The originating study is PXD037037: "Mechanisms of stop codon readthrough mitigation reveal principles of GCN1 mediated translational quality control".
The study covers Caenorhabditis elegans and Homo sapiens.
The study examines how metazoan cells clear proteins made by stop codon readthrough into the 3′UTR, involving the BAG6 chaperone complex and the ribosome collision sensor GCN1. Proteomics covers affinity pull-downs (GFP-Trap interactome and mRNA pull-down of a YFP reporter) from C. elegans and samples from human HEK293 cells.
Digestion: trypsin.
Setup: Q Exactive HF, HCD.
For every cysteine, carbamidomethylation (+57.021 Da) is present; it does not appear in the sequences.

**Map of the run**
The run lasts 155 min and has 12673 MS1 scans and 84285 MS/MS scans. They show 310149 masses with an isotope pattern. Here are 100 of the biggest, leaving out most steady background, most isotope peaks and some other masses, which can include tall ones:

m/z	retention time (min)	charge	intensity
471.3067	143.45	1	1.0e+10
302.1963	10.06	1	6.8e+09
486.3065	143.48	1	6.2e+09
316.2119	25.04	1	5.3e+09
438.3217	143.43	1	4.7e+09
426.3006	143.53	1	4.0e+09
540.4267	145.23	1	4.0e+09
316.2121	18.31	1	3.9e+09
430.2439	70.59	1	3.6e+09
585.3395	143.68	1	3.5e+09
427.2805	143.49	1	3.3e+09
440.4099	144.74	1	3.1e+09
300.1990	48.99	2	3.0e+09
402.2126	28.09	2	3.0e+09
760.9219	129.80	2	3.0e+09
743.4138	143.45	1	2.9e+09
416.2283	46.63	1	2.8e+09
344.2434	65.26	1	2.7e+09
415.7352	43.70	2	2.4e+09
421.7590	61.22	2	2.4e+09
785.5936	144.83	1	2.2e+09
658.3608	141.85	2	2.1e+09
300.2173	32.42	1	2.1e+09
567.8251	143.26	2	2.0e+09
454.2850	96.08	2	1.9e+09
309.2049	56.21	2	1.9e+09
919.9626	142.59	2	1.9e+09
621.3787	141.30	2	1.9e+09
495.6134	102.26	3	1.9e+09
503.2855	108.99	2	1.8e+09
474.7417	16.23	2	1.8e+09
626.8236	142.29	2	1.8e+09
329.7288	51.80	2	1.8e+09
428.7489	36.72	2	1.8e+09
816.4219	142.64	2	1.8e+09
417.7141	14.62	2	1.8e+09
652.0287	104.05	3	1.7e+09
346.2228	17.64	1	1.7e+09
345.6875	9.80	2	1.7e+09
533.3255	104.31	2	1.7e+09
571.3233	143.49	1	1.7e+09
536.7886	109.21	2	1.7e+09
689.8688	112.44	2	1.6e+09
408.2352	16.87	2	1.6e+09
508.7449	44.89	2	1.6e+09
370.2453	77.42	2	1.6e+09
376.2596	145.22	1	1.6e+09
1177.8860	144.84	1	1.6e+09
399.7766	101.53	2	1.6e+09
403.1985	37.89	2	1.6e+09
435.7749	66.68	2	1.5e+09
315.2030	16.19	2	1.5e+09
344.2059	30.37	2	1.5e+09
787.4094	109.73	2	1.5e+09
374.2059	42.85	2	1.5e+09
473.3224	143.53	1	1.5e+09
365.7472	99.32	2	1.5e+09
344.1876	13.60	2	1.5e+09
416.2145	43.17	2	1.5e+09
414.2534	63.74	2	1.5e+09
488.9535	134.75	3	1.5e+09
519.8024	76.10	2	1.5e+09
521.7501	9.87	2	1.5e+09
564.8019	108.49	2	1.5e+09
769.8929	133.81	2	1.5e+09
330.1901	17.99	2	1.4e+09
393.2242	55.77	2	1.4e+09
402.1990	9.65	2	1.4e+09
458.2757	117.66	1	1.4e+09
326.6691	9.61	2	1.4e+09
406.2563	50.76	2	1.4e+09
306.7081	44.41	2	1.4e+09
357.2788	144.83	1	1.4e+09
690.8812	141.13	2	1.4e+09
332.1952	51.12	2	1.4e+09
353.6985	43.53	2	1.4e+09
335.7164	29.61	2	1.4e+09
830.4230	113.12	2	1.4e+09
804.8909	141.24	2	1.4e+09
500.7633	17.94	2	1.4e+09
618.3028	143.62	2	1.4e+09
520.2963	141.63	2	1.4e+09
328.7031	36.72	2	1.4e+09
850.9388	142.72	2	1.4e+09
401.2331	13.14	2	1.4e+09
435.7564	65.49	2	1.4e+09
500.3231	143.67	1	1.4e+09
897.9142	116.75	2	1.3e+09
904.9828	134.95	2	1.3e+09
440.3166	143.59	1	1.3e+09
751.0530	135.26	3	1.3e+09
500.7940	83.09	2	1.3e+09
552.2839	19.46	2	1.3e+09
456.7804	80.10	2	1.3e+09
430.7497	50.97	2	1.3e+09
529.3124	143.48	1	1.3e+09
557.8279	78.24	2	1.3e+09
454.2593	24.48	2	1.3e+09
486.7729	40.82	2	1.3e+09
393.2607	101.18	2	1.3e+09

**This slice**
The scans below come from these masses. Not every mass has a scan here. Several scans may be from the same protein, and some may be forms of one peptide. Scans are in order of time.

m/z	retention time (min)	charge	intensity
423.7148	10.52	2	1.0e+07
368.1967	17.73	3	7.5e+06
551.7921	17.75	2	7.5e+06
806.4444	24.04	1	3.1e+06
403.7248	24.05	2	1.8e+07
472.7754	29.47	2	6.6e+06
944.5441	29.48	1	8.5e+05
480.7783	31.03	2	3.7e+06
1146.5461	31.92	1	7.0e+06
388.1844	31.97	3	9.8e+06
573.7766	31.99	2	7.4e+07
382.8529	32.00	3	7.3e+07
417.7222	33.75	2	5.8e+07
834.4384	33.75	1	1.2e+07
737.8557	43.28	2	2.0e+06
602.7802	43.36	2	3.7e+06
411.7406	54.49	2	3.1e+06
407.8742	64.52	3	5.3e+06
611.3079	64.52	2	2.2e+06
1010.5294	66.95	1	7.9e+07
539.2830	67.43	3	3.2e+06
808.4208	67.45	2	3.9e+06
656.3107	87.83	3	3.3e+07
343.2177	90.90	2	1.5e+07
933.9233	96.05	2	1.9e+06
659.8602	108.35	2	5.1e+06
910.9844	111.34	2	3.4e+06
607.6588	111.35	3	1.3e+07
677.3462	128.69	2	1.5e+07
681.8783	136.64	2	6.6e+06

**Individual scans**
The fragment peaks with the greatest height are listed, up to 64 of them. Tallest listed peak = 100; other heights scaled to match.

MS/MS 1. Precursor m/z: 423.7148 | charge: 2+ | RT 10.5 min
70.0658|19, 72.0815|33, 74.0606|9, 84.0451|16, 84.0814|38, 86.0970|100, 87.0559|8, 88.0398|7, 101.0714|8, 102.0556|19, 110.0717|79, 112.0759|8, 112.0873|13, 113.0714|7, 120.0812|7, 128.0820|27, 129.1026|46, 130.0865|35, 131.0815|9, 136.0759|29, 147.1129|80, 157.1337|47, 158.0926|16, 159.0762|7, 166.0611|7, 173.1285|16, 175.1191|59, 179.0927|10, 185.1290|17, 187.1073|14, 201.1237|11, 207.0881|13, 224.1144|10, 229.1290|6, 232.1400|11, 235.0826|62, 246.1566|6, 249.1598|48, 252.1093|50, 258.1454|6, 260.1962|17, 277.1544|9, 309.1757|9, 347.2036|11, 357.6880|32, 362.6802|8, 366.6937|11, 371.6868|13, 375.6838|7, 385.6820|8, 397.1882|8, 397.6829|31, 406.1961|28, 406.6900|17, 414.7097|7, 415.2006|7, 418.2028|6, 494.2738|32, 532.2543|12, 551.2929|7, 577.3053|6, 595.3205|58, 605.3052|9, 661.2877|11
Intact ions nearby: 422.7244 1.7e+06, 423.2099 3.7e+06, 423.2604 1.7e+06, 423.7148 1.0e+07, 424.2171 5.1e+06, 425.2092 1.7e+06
Peptide matches:
1. NHTFTAR - almost certain, 99%
Marked peaks:
  74.0606 immonium T
  87.0559 a1
  110.0717 immonium H
  112.0873 immonium R-NH3
  120.0812 immonium F
  158.0926 y1-NH3
  175.1191 y1
  224.1144 a2
  229.1290 y2-NH3
  235.0826 b2-NH3
  246.1566 y2
  252.1093 b2
  347.2036 y3
  357.6880 y6-H2O++
  366.6937 y6++
  414.7097 parent-H2O++
  415.2006 parent-NH3++
  494.2738 y4
  577.3053 y5-H2O
  595.3205 y5

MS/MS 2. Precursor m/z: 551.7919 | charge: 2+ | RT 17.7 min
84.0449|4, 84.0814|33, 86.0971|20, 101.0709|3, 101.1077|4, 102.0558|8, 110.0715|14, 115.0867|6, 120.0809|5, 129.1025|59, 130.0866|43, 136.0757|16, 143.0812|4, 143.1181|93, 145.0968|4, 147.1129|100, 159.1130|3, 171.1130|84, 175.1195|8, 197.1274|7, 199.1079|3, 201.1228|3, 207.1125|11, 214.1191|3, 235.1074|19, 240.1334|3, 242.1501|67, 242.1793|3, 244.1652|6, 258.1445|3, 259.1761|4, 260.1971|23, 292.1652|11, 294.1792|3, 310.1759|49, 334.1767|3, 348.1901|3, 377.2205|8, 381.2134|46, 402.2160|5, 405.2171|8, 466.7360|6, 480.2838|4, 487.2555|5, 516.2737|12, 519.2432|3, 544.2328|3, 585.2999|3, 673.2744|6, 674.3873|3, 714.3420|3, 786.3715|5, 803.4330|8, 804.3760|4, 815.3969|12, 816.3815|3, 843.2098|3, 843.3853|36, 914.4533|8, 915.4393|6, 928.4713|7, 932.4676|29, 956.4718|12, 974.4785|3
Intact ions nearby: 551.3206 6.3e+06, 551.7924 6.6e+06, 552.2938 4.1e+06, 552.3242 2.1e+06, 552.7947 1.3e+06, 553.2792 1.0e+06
Peptide matches:
1. AVEEREELK - almost certain, 99%
Marked peaks:
  84.0449 immonium E-H2O
  84.0814 immonium K-NH3
  86.0971 immonium L/I
  101.1077 immonium K
  102.0558 immonium E
  129.1025 y1-H2O
  130.0866 y1-NH3
  143.1181 a2
  147.1129 y1
  171.1130 b2
  260.1971 y2
  402.2160 y6++
  466.7360 y7++
  516.2737 y8++
  544.2328 int EERE
  585.2999 b5
  674.3873 y5
  714.3420 b6
  803.4330 y6
  843.3853 b7
  914.4533 y7-H2O
  915.4393 y7-NH3
  928.4713 a8
  932.4676 y7
  956.4718 b8

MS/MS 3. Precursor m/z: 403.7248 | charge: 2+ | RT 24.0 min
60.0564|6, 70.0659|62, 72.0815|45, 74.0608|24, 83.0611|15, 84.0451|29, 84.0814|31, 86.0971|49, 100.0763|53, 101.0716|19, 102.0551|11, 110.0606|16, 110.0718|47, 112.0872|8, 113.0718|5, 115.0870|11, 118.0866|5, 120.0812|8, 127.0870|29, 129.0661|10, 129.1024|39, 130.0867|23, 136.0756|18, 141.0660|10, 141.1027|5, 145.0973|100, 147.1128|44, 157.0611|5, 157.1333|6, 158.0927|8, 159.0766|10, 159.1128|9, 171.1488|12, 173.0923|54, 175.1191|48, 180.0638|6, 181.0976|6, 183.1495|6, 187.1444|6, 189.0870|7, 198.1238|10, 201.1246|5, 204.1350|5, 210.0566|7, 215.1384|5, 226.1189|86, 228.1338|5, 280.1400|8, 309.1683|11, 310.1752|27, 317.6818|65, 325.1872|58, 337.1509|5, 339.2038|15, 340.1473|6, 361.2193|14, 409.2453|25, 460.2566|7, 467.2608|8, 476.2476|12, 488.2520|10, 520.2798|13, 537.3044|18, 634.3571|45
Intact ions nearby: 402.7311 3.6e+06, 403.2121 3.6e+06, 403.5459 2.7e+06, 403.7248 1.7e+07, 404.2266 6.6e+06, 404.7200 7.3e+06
Peptide matches:
1. ATPQVYK - almost certain, 98%
Marked peaks:
  70.0659 immonium P
  72.0815 immonium V
  74.0608 immonium T
  84.0451 immonium Q-NH3
  84.0814 immonium K-NH3
  101.0716 immonium Q
  129.1024 y1-H2O
  130.0867 y1-NH3
  136.0756 immonium Y
  145.0973 a2
  147.1128 y1
  173.0923 b2
  198.1238 int PQ-CO
  226.1189 int PQ
  228.1338 int QV
  309.1683 y5-NH3++
  310.1752 y2
  317.6818 y5++
  325.1872 int PQV
  409.2453 y3
  488.2520 int PQVY
  520.2798 y4-NH3
  537.3044 y4
  634.3571 y5

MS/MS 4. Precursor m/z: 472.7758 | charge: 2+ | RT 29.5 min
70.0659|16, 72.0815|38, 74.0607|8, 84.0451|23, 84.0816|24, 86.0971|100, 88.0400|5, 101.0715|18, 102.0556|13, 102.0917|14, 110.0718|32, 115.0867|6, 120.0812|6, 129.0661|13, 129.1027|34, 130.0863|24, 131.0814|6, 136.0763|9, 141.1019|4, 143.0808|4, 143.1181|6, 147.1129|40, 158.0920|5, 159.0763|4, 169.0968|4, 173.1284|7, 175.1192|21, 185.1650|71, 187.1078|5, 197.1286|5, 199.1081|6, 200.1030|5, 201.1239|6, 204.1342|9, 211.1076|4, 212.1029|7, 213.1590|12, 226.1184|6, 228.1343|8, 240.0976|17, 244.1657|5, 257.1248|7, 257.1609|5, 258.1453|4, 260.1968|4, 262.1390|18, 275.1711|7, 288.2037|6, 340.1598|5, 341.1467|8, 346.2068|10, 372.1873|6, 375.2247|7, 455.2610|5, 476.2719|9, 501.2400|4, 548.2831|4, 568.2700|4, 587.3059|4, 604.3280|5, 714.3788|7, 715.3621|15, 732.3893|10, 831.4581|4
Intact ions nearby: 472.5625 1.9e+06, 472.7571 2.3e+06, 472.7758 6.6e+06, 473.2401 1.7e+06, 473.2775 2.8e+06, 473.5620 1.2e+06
Peptide matches:
1. LVQQTIDK - almost certain, 99%
Marked peaks:
  72.0815 immonium V
  74.0607 immonium T
  84.0451 immonium Q-NH3
  84.0816 immonium K-NH3
  86.0971 immonium L/I
  88.0400 immonium D
  101.0715 immonium Q
  129.1027 y1-H2O
  130.0863 y1-NH3
  147.1129 y1
  185.1650 a2
  213.1590 b2
  228.1343 int VQ
  257.1248 int QQ
  262.1390 y2
  375.2247 y3
  476.2719 y4
  587.3059 y5-NH3
  604.3280 y5
  714.3788 y6-H2O
  715.3621 y6-NH3
  732.3893 y6
  831.4581 y7

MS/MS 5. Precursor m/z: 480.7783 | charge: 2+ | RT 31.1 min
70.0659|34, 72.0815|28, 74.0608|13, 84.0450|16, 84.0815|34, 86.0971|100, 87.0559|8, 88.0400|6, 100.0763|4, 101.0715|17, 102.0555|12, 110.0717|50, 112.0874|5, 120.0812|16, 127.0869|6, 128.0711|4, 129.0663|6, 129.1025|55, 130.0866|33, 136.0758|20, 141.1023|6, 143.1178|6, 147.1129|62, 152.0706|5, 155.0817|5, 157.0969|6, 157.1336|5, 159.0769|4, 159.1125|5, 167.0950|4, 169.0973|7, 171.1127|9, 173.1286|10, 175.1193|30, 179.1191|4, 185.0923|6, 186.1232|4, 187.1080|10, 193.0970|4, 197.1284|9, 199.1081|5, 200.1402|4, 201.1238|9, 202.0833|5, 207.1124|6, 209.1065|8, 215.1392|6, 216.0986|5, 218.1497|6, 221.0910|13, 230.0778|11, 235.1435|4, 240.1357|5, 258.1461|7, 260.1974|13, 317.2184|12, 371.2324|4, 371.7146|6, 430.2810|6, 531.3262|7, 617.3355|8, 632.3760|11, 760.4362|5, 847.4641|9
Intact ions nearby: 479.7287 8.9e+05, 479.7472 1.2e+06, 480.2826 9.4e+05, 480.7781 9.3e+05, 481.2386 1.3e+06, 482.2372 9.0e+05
Peptide matches:
1. ISQTTAIAR - almost certain, 99%
Marked peaks:
  74.0608 immonium T
  84.0450 immonium Q-NH3
  86.0971 immonium L/I
  101.0715 immonium Q
  112.0874 immonium R-NH3
  173.1286 a2
  175.1193 y1
  201.1238 b2
  371.7146 y7-H2O++
  430.2810 y4
  531.3262 y5
  632.3760 y6
  760.4362 y7
  847.4641 y8

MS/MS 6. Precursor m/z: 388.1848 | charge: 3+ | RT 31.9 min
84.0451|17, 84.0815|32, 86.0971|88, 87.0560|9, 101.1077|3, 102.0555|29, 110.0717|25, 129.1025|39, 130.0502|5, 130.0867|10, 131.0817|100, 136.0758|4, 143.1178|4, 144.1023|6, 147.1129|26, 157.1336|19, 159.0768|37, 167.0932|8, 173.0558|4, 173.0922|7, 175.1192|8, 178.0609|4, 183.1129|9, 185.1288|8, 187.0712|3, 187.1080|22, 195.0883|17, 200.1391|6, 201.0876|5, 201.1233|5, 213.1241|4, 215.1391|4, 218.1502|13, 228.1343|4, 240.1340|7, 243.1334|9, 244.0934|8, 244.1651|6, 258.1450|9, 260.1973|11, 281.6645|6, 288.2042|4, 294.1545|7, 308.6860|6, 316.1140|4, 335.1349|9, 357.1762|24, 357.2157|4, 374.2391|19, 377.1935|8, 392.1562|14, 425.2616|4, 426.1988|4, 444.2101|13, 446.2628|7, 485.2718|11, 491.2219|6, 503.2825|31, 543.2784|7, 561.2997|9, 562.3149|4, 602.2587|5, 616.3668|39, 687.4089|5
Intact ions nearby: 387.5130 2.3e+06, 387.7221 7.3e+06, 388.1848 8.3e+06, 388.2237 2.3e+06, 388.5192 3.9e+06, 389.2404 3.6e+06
Peptide matches:
1. KEGEVEVGH[+15.9949]Y - about even, 40%
Marked peaks:
  84.0451 immonium E-H2O
  84.0815 immonium K-NH3
  101.1077 a1
  102.0555 immonium E
  110.0717 immonium H
  136.0758 immonium Y
  240.1340 b2-H2O
  258.1450 b2
  335.1349 y2
  377.1935 b7-H2O++
  392.1562 y3
  426.1988 b4-H2O
  444.2101 b4
  491.2219 y4
  543.2784 b5
  602.2587 y5-H2O

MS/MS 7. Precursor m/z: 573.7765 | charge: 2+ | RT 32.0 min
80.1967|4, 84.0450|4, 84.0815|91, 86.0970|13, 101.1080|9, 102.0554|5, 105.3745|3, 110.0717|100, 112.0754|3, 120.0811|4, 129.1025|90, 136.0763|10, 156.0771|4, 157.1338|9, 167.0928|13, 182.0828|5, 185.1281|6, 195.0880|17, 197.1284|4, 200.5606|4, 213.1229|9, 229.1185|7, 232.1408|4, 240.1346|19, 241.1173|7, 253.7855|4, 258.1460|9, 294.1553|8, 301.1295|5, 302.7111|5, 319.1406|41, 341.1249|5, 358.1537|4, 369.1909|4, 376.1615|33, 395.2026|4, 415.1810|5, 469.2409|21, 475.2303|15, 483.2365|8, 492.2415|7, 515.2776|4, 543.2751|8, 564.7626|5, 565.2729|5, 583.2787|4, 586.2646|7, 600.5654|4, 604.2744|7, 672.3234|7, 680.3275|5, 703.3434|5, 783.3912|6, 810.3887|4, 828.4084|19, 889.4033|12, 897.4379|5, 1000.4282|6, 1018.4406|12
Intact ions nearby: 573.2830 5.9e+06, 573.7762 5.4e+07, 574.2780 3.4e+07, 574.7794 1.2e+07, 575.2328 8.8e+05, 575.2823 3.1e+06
Peptide matches:
1. KEGEVEVGHY - almost certain, 99%
Marked peaks:
  84.0450 immonium E-H2O
  84.0815 immonium K-NH3
  101.1080 a1
  102.0554 immonium E
  110.0717 immonium H
  136.0763 immonium Y
  167.0928 int GH-CO
  182.0828 y1
  195.0880 int GH
  229.1185 int EV
  240.1346 b2-H2O
  241.1173 b2-NH3
  258.1460 b2
  294.1553 int VGH
  301.1295 y2-H2O
  319.1406 y2
  358.1537 y3-H2O
  376.1615 y3
  415.1810 int EGEV
  475.2303 y4
  483.2365 b9++
  543.2751 b5
  564.7626 parent-H2O++
  586.2646 y5-H2O
  604.2744 y5
  672.3234 b6
  703.3434 y6
  810.3887 b8-H2O
  828.4084 b8
  889.4033 y8
  1000.4282 y9-H2O
  1018.4406 y9

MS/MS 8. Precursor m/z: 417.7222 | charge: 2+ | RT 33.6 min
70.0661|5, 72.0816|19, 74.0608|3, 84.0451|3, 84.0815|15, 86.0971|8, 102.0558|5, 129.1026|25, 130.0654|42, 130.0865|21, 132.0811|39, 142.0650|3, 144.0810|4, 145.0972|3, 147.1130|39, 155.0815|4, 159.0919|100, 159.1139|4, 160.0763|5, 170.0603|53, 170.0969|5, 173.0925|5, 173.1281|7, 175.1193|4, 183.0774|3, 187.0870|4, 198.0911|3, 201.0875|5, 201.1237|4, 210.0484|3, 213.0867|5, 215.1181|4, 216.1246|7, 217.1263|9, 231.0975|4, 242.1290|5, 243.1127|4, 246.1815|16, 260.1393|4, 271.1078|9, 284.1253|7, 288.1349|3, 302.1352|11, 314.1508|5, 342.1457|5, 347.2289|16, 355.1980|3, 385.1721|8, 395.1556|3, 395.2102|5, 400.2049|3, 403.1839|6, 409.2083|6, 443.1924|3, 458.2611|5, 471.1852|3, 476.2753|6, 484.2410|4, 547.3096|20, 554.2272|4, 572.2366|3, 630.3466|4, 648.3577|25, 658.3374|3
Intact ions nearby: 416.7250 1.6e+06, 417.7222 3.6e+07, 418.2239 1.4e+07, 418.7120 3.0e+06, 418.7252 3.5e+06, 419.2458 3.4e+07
Peptide matches:
1. WTAETVK - almost certain, 99%
Marked peaks:
  72.0816 immonium V
  74.0608 immonium T
  84.0451 immonium E-H2O
  84.0815 immonium K-NH3
  102.0558 immonium E
  129.1026 y1-H2O
  130.0865 y1-NH3
  145.0972 int TA-CO
  147.1130 y1
  155.0815 int TA-H2O
  159.0919 immonium W
  173.0925 int TA
  173.1281 int TV-CO
  183.0774 int AE-H2O
  201.0875 int AE
  201.1237 int TV
  213.0867 int ET-H2O
  231.0975 int ET
  246.1815 y2
  260.1393 a2
  284.1253 int TAE-H2O
  288.1349 b2
  302.1352 int TAE
  347.2289 y3
  403.1839 int TAET
  409.2083 parent-NH3++
  458.2611 y4-H2O
  476.2753 y4
  547.3096 y5
  630.3466 y6-H2O
  648.3577 y6

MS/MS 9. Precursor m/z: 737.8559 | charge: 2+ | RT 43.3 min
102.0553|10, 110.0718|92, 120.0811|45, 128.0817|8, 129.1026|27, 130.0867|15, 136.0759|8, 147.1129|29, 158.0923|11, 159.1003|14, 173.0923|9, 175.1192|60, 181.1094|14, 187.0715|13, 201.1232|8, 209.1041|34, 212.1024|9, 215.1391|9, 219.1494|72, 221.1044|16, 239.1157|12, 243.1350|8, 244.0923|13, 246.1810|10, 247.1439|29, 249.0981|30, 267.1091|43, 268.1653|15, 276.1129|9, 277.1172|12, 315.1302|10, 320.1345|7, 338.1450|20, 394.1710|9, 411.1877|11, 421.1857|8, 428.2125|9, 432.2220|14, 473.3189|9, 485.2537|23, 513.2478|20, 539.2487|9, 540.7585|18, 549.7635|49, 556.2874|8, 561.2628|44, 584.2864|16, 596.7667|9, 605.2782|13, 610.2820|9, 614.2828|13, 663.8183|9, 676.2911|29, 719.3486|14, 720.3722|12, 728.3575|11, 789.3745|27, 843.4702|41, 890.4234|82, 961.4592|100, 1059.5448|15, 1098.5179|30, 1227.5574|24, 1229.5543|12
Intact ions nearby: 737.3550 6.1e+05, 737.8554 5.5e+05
Peptide matches:
1. FVEHATLDEQER with an M+1 precursor - almost certain, 99%
Marked peaks:
  102.0553 immonium E
  110.0718 immonium H
  120.0811 immonium F
  158.0923 y1-NH3
  173.0923 int AT
  175.1192 y1
  181.1094 int HA-CO
  209.1041 int HA
  215.1391 int TL
  219.1494 a2
  239.1157 int EH-CO
  247.1439 b2
  249.0981 int EH-H2O
  267.1091 int EH
  320.1345 int EHA-H2O
  338.1450 int EHA
  432.2220 y3
  485.2537 a4
  513.2478 b4
  540.7585 y9-H2O++
  549.7635 y9++
  556.2874 a5
  561.2628 y4
  584.2864 b5
  605.2782 y10-H2O++
  614.2828 y10++
  663.8183 y11++
  676.2911 y5
  789.3745 y6
  890.4234 y7
  961.4592 y8
  1098.5179 y9
  1227.5574 y10

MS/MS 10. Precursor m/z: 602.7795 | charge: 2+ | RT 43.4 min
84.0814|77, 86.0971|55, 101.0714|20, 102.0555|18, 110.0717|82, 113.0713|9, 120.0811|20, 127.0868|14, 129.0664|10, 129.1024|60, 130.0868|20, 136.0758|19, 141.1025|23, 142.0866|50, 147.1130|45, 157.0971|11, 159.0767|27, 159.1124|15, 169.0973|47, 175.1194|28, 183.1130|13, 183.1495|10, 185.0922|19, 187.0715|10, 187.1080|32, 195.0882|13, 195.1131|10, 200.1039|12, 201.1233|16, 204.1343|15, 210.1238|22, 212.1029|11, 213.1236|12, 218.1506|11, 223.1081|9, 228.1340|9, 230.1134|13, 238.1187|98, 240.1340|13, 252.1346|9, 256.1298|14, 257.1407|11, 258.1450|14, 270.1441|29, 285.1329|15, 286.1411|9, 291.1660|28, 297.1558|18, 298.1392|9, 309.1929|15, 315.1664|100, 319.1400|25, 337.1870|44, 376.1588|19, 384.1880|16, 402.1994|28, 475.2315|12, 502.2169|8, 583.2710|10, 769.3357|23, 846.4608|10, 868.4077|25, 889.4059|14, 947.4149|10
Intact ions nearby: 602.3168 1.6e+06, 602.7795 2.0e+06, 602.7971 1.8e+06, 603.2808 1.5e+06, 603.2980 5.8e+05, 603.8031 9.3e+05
Peptide matches: unassigned

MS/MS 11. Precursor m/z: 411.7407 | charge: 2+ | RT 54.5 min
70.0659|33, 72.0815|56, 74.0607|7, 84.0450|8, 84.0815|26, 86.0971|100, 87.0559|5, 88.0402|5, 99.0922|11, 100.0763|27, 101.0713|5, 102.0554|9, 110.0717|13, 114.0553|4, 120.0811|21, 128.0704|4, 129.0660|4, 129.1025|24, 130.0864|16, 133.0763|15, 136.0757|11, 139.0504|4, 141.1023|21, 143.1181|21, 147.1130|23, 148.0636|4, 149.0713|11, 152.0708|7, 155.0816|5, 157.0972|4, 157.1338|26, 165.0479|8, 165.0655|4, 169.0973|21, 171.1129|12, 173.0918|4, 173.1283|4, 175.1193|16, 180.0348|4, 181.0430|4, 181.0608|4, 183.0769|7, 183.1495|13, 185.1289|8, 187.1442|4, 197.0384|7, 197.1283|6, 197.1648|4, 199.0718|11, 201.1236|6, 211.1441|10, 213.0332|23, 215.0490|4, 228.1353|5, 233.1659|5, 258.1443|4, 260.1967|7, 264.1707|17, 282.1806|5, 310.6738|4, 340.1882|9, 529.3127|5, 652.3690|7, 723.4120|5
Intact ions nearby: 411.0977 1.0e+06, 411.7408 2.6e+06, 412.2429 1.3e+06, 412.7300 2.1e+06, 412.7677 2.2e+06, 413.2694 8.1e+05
Peptide matches:
1. VATGSFLK - highly likely, 95%
Marked peaks:
  72.0815 immonium V
  74.0607 immonium T
  84.0815 immonium K-NH3
  86.0971 immonium L/I
  120.0811 immonium F
  129.1025 y1-H2O
  130.0864 y1-NH3
  143.1181 a2
  147.1130 y1
  171.1129 b2
  260.1967 y2
  652.3690 y6
  723.4120 y7

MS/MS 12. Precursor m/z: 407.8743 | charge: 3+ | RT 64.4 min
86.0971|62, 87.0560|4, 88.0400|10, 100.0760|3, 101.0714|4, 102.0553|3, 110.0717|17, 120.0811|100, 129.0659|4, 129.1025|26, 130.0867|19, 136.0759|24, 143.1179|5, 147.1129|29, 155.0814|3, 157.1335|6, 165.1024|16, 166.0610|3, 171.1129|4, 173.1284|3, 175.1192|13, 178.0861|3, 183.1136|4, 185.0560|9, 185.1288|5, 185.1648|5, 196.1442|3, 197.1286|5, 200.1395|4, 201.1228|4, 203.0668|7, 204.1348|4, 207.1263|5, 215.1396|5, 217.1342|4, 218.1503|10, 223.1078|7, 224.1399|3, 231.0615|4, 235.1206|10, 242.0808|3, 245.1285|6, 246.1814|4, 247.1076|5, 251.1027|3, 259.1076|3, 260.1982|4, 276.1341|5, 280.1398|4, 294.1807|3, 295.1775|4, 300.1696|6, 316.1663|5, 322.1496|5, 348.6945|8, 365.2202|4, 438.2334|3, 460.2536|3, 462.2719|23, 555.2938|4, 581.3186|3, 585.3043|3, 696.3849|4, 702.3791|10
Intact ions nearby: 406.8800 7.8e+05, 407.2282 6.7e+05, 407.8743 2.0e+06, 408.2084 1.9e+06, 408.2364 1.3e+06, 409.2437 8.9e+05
Peptide matches:
1. FQYSPHPFAK - almost certain, 99%
Marked peaks:
  101.0714 immonium Q
  110.0717 immonium H
  120.0811 immonium F
  129.1025 y1-H2O
  130.0867 y1-NH3
  136.0759 immonium Y
  147.1129 y1
  183.1136 y3++
  200.1395 y2-H2O
  201.1228 y2-NH3
  207.1263 int PH-CO
  217.1342 int PF-CO
  218.1503 y2
  223.1078 int YS-CO
  235.1206 int PH
  245.1285 int PF
  251.1027 int YS
  259.1076 b2-NH3
  276.1341 b2
  300.1696 y5++
  316.1663 y8+++
  322.1496 int SPH
  348.6945 y6++
  365.2202 y3
  462.2719 y4
  696.3849 y6

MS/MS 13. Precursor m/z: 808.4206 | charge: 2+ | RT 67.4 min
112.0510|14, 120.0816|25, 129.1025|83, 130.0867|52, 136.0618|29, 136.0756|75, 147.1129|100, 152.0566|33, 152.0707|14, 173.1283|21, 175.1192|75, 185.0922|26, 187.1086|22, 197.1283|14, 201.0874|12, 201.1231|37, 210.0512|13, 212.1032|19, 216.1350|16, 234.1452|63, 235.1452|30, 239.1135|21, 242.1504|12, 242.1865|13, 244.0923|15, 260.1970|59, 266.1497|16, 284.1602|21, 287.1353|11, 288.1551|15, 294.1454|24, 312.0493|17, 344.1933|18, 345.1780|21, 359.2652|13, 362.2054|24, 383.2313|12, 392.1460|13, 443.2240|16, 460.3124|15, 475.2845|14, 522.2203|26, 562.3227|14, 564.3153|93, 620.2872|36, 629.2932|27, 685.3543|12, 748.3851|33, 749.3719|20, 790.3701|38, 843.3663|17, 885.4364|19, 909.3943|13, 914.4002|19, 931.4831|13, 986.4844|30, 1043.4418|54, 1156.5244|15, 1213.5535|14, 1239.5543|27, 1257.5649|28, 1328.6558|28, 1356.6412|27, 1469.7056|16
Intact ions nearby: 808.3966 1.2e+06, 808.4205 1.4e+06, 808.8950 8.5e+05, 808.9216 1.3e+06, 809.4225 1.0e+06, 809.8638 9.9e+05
Peptide matches:
1. GRNEEQEAELTVLK - highly likely, 95%
Marked peaks:
  129.1025 y1-H2O
  130.0867 y1-NH3
  147.1129 y1
  242.1865 y2-H2O
  260.1970 y2
  359.2652 y3
  460.3124 y4
  522.2203 b9++
  620.2872 b11-H2O++
  629.2932 b11++
  843.3663 b7
  914.4002 b8
  1043.4418 b9
  1156.5244 b10
  1239.5543 b11-H2O
  1257.5649 b11
  1356.6412 b12
  1469.7056 b13

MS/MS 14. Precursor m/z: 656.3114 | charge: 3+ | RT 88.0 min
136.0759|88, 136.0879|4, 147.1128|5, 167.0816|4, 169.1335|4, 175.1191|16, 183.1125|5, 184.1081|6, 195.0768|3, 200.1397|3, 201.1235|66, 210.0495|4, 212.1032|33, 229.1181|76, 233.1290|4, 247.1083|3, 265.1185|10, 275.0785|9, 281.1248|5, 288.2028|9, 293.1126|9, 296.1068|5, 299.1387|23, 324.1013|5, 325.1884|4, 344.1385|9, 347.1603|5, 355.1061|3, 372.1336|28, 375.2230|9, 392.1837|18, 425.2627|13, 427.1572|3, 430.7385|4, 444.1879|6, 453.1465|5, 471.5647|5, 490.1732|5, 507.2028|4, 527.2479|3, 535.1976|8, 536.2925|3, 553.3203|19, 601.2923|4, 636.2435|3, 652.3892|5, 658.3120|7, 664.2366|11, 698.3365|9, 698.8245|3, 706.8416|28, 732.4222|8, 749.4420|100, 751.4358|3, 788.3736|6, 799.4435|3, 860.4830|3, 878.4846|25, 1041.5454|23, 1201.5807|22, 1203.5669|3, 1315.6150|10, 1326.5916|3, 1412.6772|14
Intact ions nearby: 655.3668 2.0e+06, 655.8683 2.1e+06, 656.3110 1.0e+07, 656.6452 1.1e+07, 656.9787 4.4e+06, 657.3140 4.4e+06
Peptide matches:
1. DLDPNPGDLYPESLEHR - less likely, 35%
Marked peaks:
  136.0759 immonium Y
  175.1191 y1
  201.1235 a2
  229.1181 b2
  344.1385 b3
  392.1837 int DLY
  536.2925 y4-H2O
  658.3120 y11++
  698.3365 y12-NH3++
  706.8416 y12++
  1315.6150 y11
  1326.5916 b12
  1412.6772 y12

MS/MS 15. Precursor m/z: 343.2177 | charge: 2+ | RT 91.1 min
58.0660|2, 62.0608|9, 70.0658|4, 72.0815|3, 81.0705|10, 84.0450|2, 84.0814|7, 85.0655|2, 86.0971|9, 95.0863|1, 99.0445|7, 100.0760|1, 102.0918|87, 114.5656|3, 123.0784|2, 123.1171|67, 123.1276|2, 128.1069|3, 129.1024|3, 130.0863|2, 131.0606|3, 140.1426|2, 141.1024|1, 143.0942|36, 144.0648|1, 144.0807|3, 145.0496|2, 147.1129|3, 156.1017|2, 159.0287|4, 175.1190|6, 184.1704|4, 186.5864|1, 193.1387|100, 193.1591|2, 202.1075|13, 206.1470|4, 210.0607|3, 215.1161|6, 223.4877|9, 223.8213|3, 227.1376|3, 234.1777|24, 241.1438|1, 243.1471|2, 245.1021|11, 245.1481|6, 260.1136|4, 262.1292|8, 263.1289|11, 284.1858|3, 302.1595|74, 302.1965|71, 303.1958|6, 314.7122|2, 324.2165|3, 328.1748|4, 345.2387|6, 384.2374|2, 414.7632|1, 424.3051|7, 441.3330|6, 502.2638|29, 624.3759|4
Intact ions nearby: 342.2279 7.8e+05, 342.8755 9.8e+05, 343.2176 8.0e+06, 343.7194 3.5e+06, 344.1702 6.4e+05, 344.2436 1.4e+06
Peptide matches: unidentified

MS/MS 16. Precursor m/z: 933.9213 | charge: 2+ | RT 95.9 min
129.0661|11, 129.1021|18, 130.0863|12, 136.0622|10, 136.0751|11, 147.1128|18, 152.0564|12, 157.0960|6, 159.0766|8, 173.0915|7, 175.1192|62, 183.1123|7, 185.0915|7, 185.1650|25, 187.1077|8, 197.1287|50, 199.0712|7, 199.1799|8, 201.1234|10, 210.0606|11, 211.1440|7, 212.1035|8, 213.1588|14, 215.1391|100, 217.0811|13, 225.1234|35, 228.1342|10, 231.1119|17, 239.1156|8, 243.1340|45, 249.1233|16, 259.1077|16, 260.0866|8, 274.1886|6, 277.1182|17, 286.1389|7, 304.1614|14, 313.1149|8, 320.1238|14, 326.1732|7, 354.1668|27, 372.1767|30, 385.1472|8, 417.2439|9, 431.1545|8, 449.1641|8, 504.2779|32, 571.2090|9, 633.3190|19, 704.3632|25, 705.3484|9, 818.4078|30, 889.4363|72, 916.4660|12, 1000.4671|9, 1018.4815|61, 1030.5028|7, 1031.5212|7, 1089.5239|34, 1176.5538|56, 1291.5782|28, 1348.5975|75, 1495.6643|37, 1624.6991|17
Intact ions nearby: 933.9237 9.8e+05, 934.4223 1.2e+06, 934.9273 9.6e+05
Peptide matches:
1. EIEFGDSAEANAESIER - almost certain, 99%
Marked peaks:
  159.0766 int SA
  175.1192 y1
  183.1123 int SI-H2O
  199.0712 int ES-H2O
  201.1234 int SI
  215.1391 a2
  217.0811 int ES
  225.1234 b2-H2O
  243.1340 b2
  249.1233 int EF-CO
  259.1077 int EF-H2O
  260.0866 int GDS
  277.1182 int EF
  304.1614 y2
  320.1238 int FGD
  354.1668 b3-H2O
  372.1767 b3
  417.2439 y3
  449.1641 int EFGD
  504.2779 y4
  633.3190 y5
  704.3632 y6
  818.4078 y7
  889.4363 y8
  1000.4671 y9-H2O
  1018.4815 y9
  1089.5239 y10
  1176.5538 y11
  1291.5782 y12
  1348.5975 y13
  1495.6643 y14
  1624.6991 y15

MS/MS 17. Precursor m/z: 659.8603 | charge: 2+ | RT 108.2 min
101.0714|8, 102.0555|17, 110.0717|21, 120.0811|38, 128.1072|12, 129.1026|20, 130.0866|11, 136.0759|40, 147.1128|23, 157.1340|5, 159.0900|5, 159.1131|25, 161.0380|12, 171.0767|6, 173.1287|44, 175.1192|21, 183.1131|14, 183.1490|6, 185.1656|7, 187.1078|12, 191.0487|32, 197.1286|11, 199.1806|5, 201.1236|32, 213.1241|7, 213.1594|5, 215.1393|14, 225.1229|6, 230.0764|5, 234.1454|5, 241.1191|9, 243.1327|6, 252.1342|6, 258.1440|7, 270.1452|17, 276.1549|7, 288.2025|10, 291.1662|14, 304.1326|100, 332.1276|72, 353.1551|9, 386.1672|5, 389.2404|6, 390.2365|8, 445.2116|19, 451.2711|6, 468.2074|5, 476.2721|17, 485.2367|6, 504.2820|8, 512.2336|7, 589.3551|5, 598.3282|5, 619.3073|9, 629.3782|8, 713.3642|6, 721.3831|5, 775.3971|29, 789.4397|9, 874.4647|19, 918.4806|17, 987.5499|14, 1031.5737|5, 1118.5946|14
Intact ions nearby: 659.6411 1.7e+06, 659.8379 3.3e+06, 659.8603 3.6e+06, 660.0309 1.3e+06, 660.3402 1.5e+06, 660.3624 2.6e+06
Peptide matches:
1. VTSLEEAISLEK - almost certain, 99%
Marked peaks:
  102.0555 immonium E
  129.1026 y1-H2O
  130.0866 y1-NH3
  147.1128 y1
  173.1287 a2
  183.1131 b2-H2O
  201.1236 b2
  258.1440 y2-H2O
  270.1452 b3-H2O
  276.1549 y2
  389.2404 y3
  476.2721 y4
  589.3551 y5
  789.4397 y7
  918.4806 y8
  1118.5946 y10

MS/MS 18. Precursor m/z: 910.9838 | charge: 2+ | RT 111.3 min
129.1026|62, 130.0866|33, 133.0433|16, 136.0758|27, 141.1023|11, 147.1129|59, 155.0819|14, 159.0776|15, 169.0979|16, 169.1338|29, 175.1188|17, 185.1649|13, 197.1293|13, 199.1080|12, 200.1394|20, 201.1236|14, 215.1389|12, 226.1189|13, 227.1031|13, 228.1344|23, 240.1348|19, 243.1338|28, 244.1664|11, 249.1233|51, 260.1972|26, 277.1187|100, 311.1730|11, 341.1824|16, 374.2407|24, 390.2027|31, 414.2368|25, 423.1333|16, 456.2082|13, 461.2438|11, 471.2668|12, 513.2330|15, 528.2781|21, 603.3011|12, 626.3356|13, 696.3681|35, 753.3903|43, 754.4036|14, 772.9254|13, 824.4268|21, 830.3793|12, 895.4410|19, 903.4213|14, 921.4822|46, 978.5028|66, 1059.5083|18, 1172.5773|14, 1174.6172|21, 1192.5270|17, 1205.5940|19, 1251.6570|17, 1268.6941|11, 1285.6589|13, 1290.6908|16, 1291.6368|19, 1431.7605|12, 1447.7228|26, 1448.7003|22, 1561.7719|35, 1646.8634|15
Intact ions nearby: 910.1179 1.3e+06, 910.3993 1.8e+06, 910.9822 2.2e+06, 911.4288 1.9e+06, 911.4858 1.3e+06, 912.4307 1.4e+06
Peptide matches:
1. FELYEGRPVNIENIK - almost certain, 99%
Marked peaks:
  129.1026 y1-H2O
  130.0866 y1-NH3
  136.0758 immonium Y
  147.1129 y1
  249.1233 a2
  260.1972 y2
  277.1187 b2
  311.1730 int PVN
  374.2407 y3
  390.2027 b3
  603.3011 b10++
  626.3356 y11-NH3++
  772.9254 y13++
  1205.5940 b10
  1268.6941 y11
  1431.7605 y12
  1447.7228 b12
  1561.7719 b13

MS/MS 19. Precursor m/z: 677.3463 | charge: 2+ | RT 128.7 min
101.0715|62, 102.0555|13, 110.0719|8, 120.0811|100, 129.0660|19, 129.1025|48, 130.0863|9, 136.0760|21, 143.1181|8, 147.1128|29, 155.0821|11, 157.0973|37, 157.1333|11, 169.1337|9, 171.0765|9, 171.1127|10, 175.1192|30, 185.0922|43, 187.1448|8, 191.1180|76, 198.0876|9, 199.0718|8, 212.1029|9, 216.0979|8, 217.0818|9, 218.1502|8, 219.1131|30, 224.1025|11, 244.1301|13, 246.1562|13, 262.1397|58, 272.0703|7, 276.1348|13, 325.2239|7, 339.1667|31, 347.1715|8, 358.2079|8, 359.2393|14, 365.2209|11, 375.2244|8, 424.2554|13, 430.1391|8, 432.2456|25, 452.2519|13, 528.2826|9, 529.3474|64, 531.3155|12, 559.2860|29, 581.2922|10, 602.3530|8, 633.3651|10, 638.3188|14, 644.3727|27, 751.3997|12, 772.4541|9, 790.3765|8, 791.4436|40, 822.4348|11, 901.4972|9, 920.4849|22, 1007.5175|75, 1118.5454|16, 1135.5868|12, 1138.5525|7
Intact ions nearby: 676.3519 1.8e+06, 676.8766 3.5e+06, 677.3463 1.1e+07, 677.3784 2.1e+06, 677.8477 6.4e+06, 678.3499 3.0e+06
Peptide matches:
1. AFQSEFDGLLAR - almost certain, 99%
Marked peaks:
  101.0715 immonium Q
  102.0555 immonium E
  120.0811 immonium F
  143.1181 int GL-CO
  171.1127 int GL
  175.1192 y1
  191.1180 a2
  198.0876 int QS-H2O
  199.0718 int SE-H2O
  216.0979 int QS
  217.0818 int SE
  219.1131 b2
  246.1562 y2
  276.1348 int FQ
  347.1715 b3
  359.2393 y3
  529.3474 y5
  559.2860 y10-H2O++
  644.3727 y6
  791.4436 y7
  920.4849 y8
  1007.5175 y9
  1118.5454 y10-NH3

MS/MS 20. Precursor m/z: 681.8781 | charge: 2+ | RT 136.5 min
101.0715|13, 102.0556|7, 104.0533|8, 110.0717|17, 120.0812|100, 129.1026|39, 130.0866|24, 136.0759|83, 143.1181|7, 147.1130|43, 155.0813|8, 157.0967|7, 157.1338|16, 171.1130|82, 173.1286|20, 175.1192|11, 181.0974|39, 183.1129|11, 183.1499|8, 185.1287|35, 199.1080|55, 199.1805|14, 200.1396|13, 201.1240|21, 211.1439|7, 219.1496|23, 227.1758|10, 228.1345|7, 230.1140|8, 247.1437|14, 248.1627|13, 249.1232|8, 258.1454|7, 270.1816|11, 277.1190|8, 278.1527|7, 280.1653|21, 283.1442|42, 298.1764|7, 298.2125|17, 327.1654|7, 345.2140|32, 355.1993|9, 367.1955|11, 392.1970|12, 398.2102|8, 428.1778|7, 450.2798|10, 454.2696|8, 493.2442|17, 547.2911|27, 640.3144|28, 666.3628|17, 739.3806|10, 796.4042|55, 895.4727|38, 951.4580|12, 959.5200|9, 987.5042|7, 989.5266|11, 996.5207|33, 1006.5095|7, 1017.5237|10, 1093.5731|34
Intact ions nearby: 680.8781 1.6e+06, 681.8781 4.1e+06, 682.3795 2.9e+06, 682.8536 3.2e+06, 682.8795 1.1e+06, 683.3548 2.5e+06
Peptide matches:
1. LGVPTVGVFTNMK - almost certain, 99%
Marked peaks:
  104.0533 immonium M
  120.0812 immonium F
  129.1026 y1-H2O
  130.0866 y1-NH3
  143.1181 a2
  147.1130 y1
  157.0967 int GV
  171.1130 b2
  173.1286 int TV-CO
  181.0974 int PT-H2O
  183.1129 int TV-H2O
  199.1080 int PT
  201.1240 int TV
  219.1496 int VF-CO
  247.1437 int VF
  249.1232 int FT
  258.1454 int TVG
  270.1816 b3
  278.1527 y2
  280.1653 int VPT-H2O
  298.1764 int VPT
  355.1993 int GVPT
  392.1970 y3
  454.2696 int PTVGV
  493.2442 y4
  547.2911 y10++
  640.3144 y5
  739.3806 y6
  796.4042 y7
  895.4727 y8
  996.5207 y9
  1093.5731 y10

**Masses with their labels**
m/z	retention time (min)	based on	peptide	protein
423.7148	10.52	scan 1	NHTFTAR	eif-3.B
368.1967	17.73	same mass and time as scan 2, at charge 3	AVEEREELK	ceh-44
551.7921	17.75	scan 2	AVEEREELK	ceh-44
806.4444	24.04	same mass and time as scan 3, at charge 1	ATPQVYK	eif-3.B
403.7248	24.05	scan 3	ATPQVYK	eif-3.B
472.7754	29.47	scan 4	LVQQTIDK	puf-5
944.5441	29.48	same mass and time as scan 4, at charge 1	LVQQTIDK	puf-5
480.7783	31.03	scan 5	ISQTTAIAR	gst-36
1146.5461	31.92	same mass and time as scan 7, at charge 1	KEGEVEVGHY	ril-1
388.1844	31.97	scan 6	KEGEVEVGH[+15.9949]Y (only a guess)	ril-1, if the peptide is right
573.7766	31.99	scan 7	KEGEVEVGHY	ril-1
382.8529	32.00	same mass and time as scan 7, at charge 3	KEGEVEVGHY	ril-1
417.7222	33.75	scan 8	WTAETVK	ril-1
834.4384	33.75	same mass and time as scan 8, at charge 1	WTAETVK	ril-1
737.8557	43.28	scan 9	FVEHATLDEQER with an M+1 precursor	puf-5
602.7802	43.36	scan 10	no label	-
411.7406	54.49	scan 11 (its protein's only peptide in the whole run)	VATGSFLK	paic-1 (rests on one peptide)
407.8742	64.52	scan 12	FQYSPHPFAK	puf-5
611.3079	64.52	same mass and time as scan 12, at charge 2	FQYSPHPFAK	puf-5
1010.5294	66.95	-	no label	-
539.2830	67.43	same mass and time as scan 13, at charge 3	GRNEEQEAELTVLK	ceh-44
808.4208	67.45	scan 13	GRNEEQEAELTVLK	ceh-44
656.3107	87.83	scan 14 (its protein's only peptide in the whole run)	DLDPNPGDLYPESLEHR (only a guess)	SHROOM2, if the peptide is right (rests on one peptide)
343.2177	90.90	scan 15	no label	-
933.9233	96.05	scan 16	EIEFGDSAEANAESIER	ceh-44
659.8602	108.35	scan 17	VTSLEEAISLEK	ceh-44
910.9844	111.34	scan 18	FELYEGRPVNIENIK	eif-3.B
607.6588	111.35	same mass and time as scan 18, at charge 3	FELYEGRPVNIENIK	eif-3.B
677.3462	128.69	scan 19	AFQSEFDGLLAR	ceh-44
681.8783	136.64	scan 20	LGVPTVGVFTNMK	eif-3.B

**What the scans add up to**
- Scans 1, 3, 18 and 20: 4 peptides of Eukaryotic translation initiation factor 3 subunit B (eif-3.B, Q9XWI6). These scans cover residues 120-126, 175-187, 346-360 and 489-495 of its 725 residues.
- Scans 2, 13, 16, 17 and 19: 5 peptides of Protein CASP (ceh-44, Q8IA98). These scans cover residues 66-77, 118-126, 357-373, 408-421 and 485-496 of its 621 residues.
- Scans 4, 9 and 12: 3 peptides of Pumilio domain-containing protein 5 (puf-5, Q20757). These scans cover residues 56-65, 209-220 and 317-324 of its 553 residues.
- Scans 7 and 8: 2 peptides of RNAi-Induced Longevity (ril-1, O17694). These scans cover residues 12-18 and 130-139 of its 139 residues. Scan 6 may belong here too.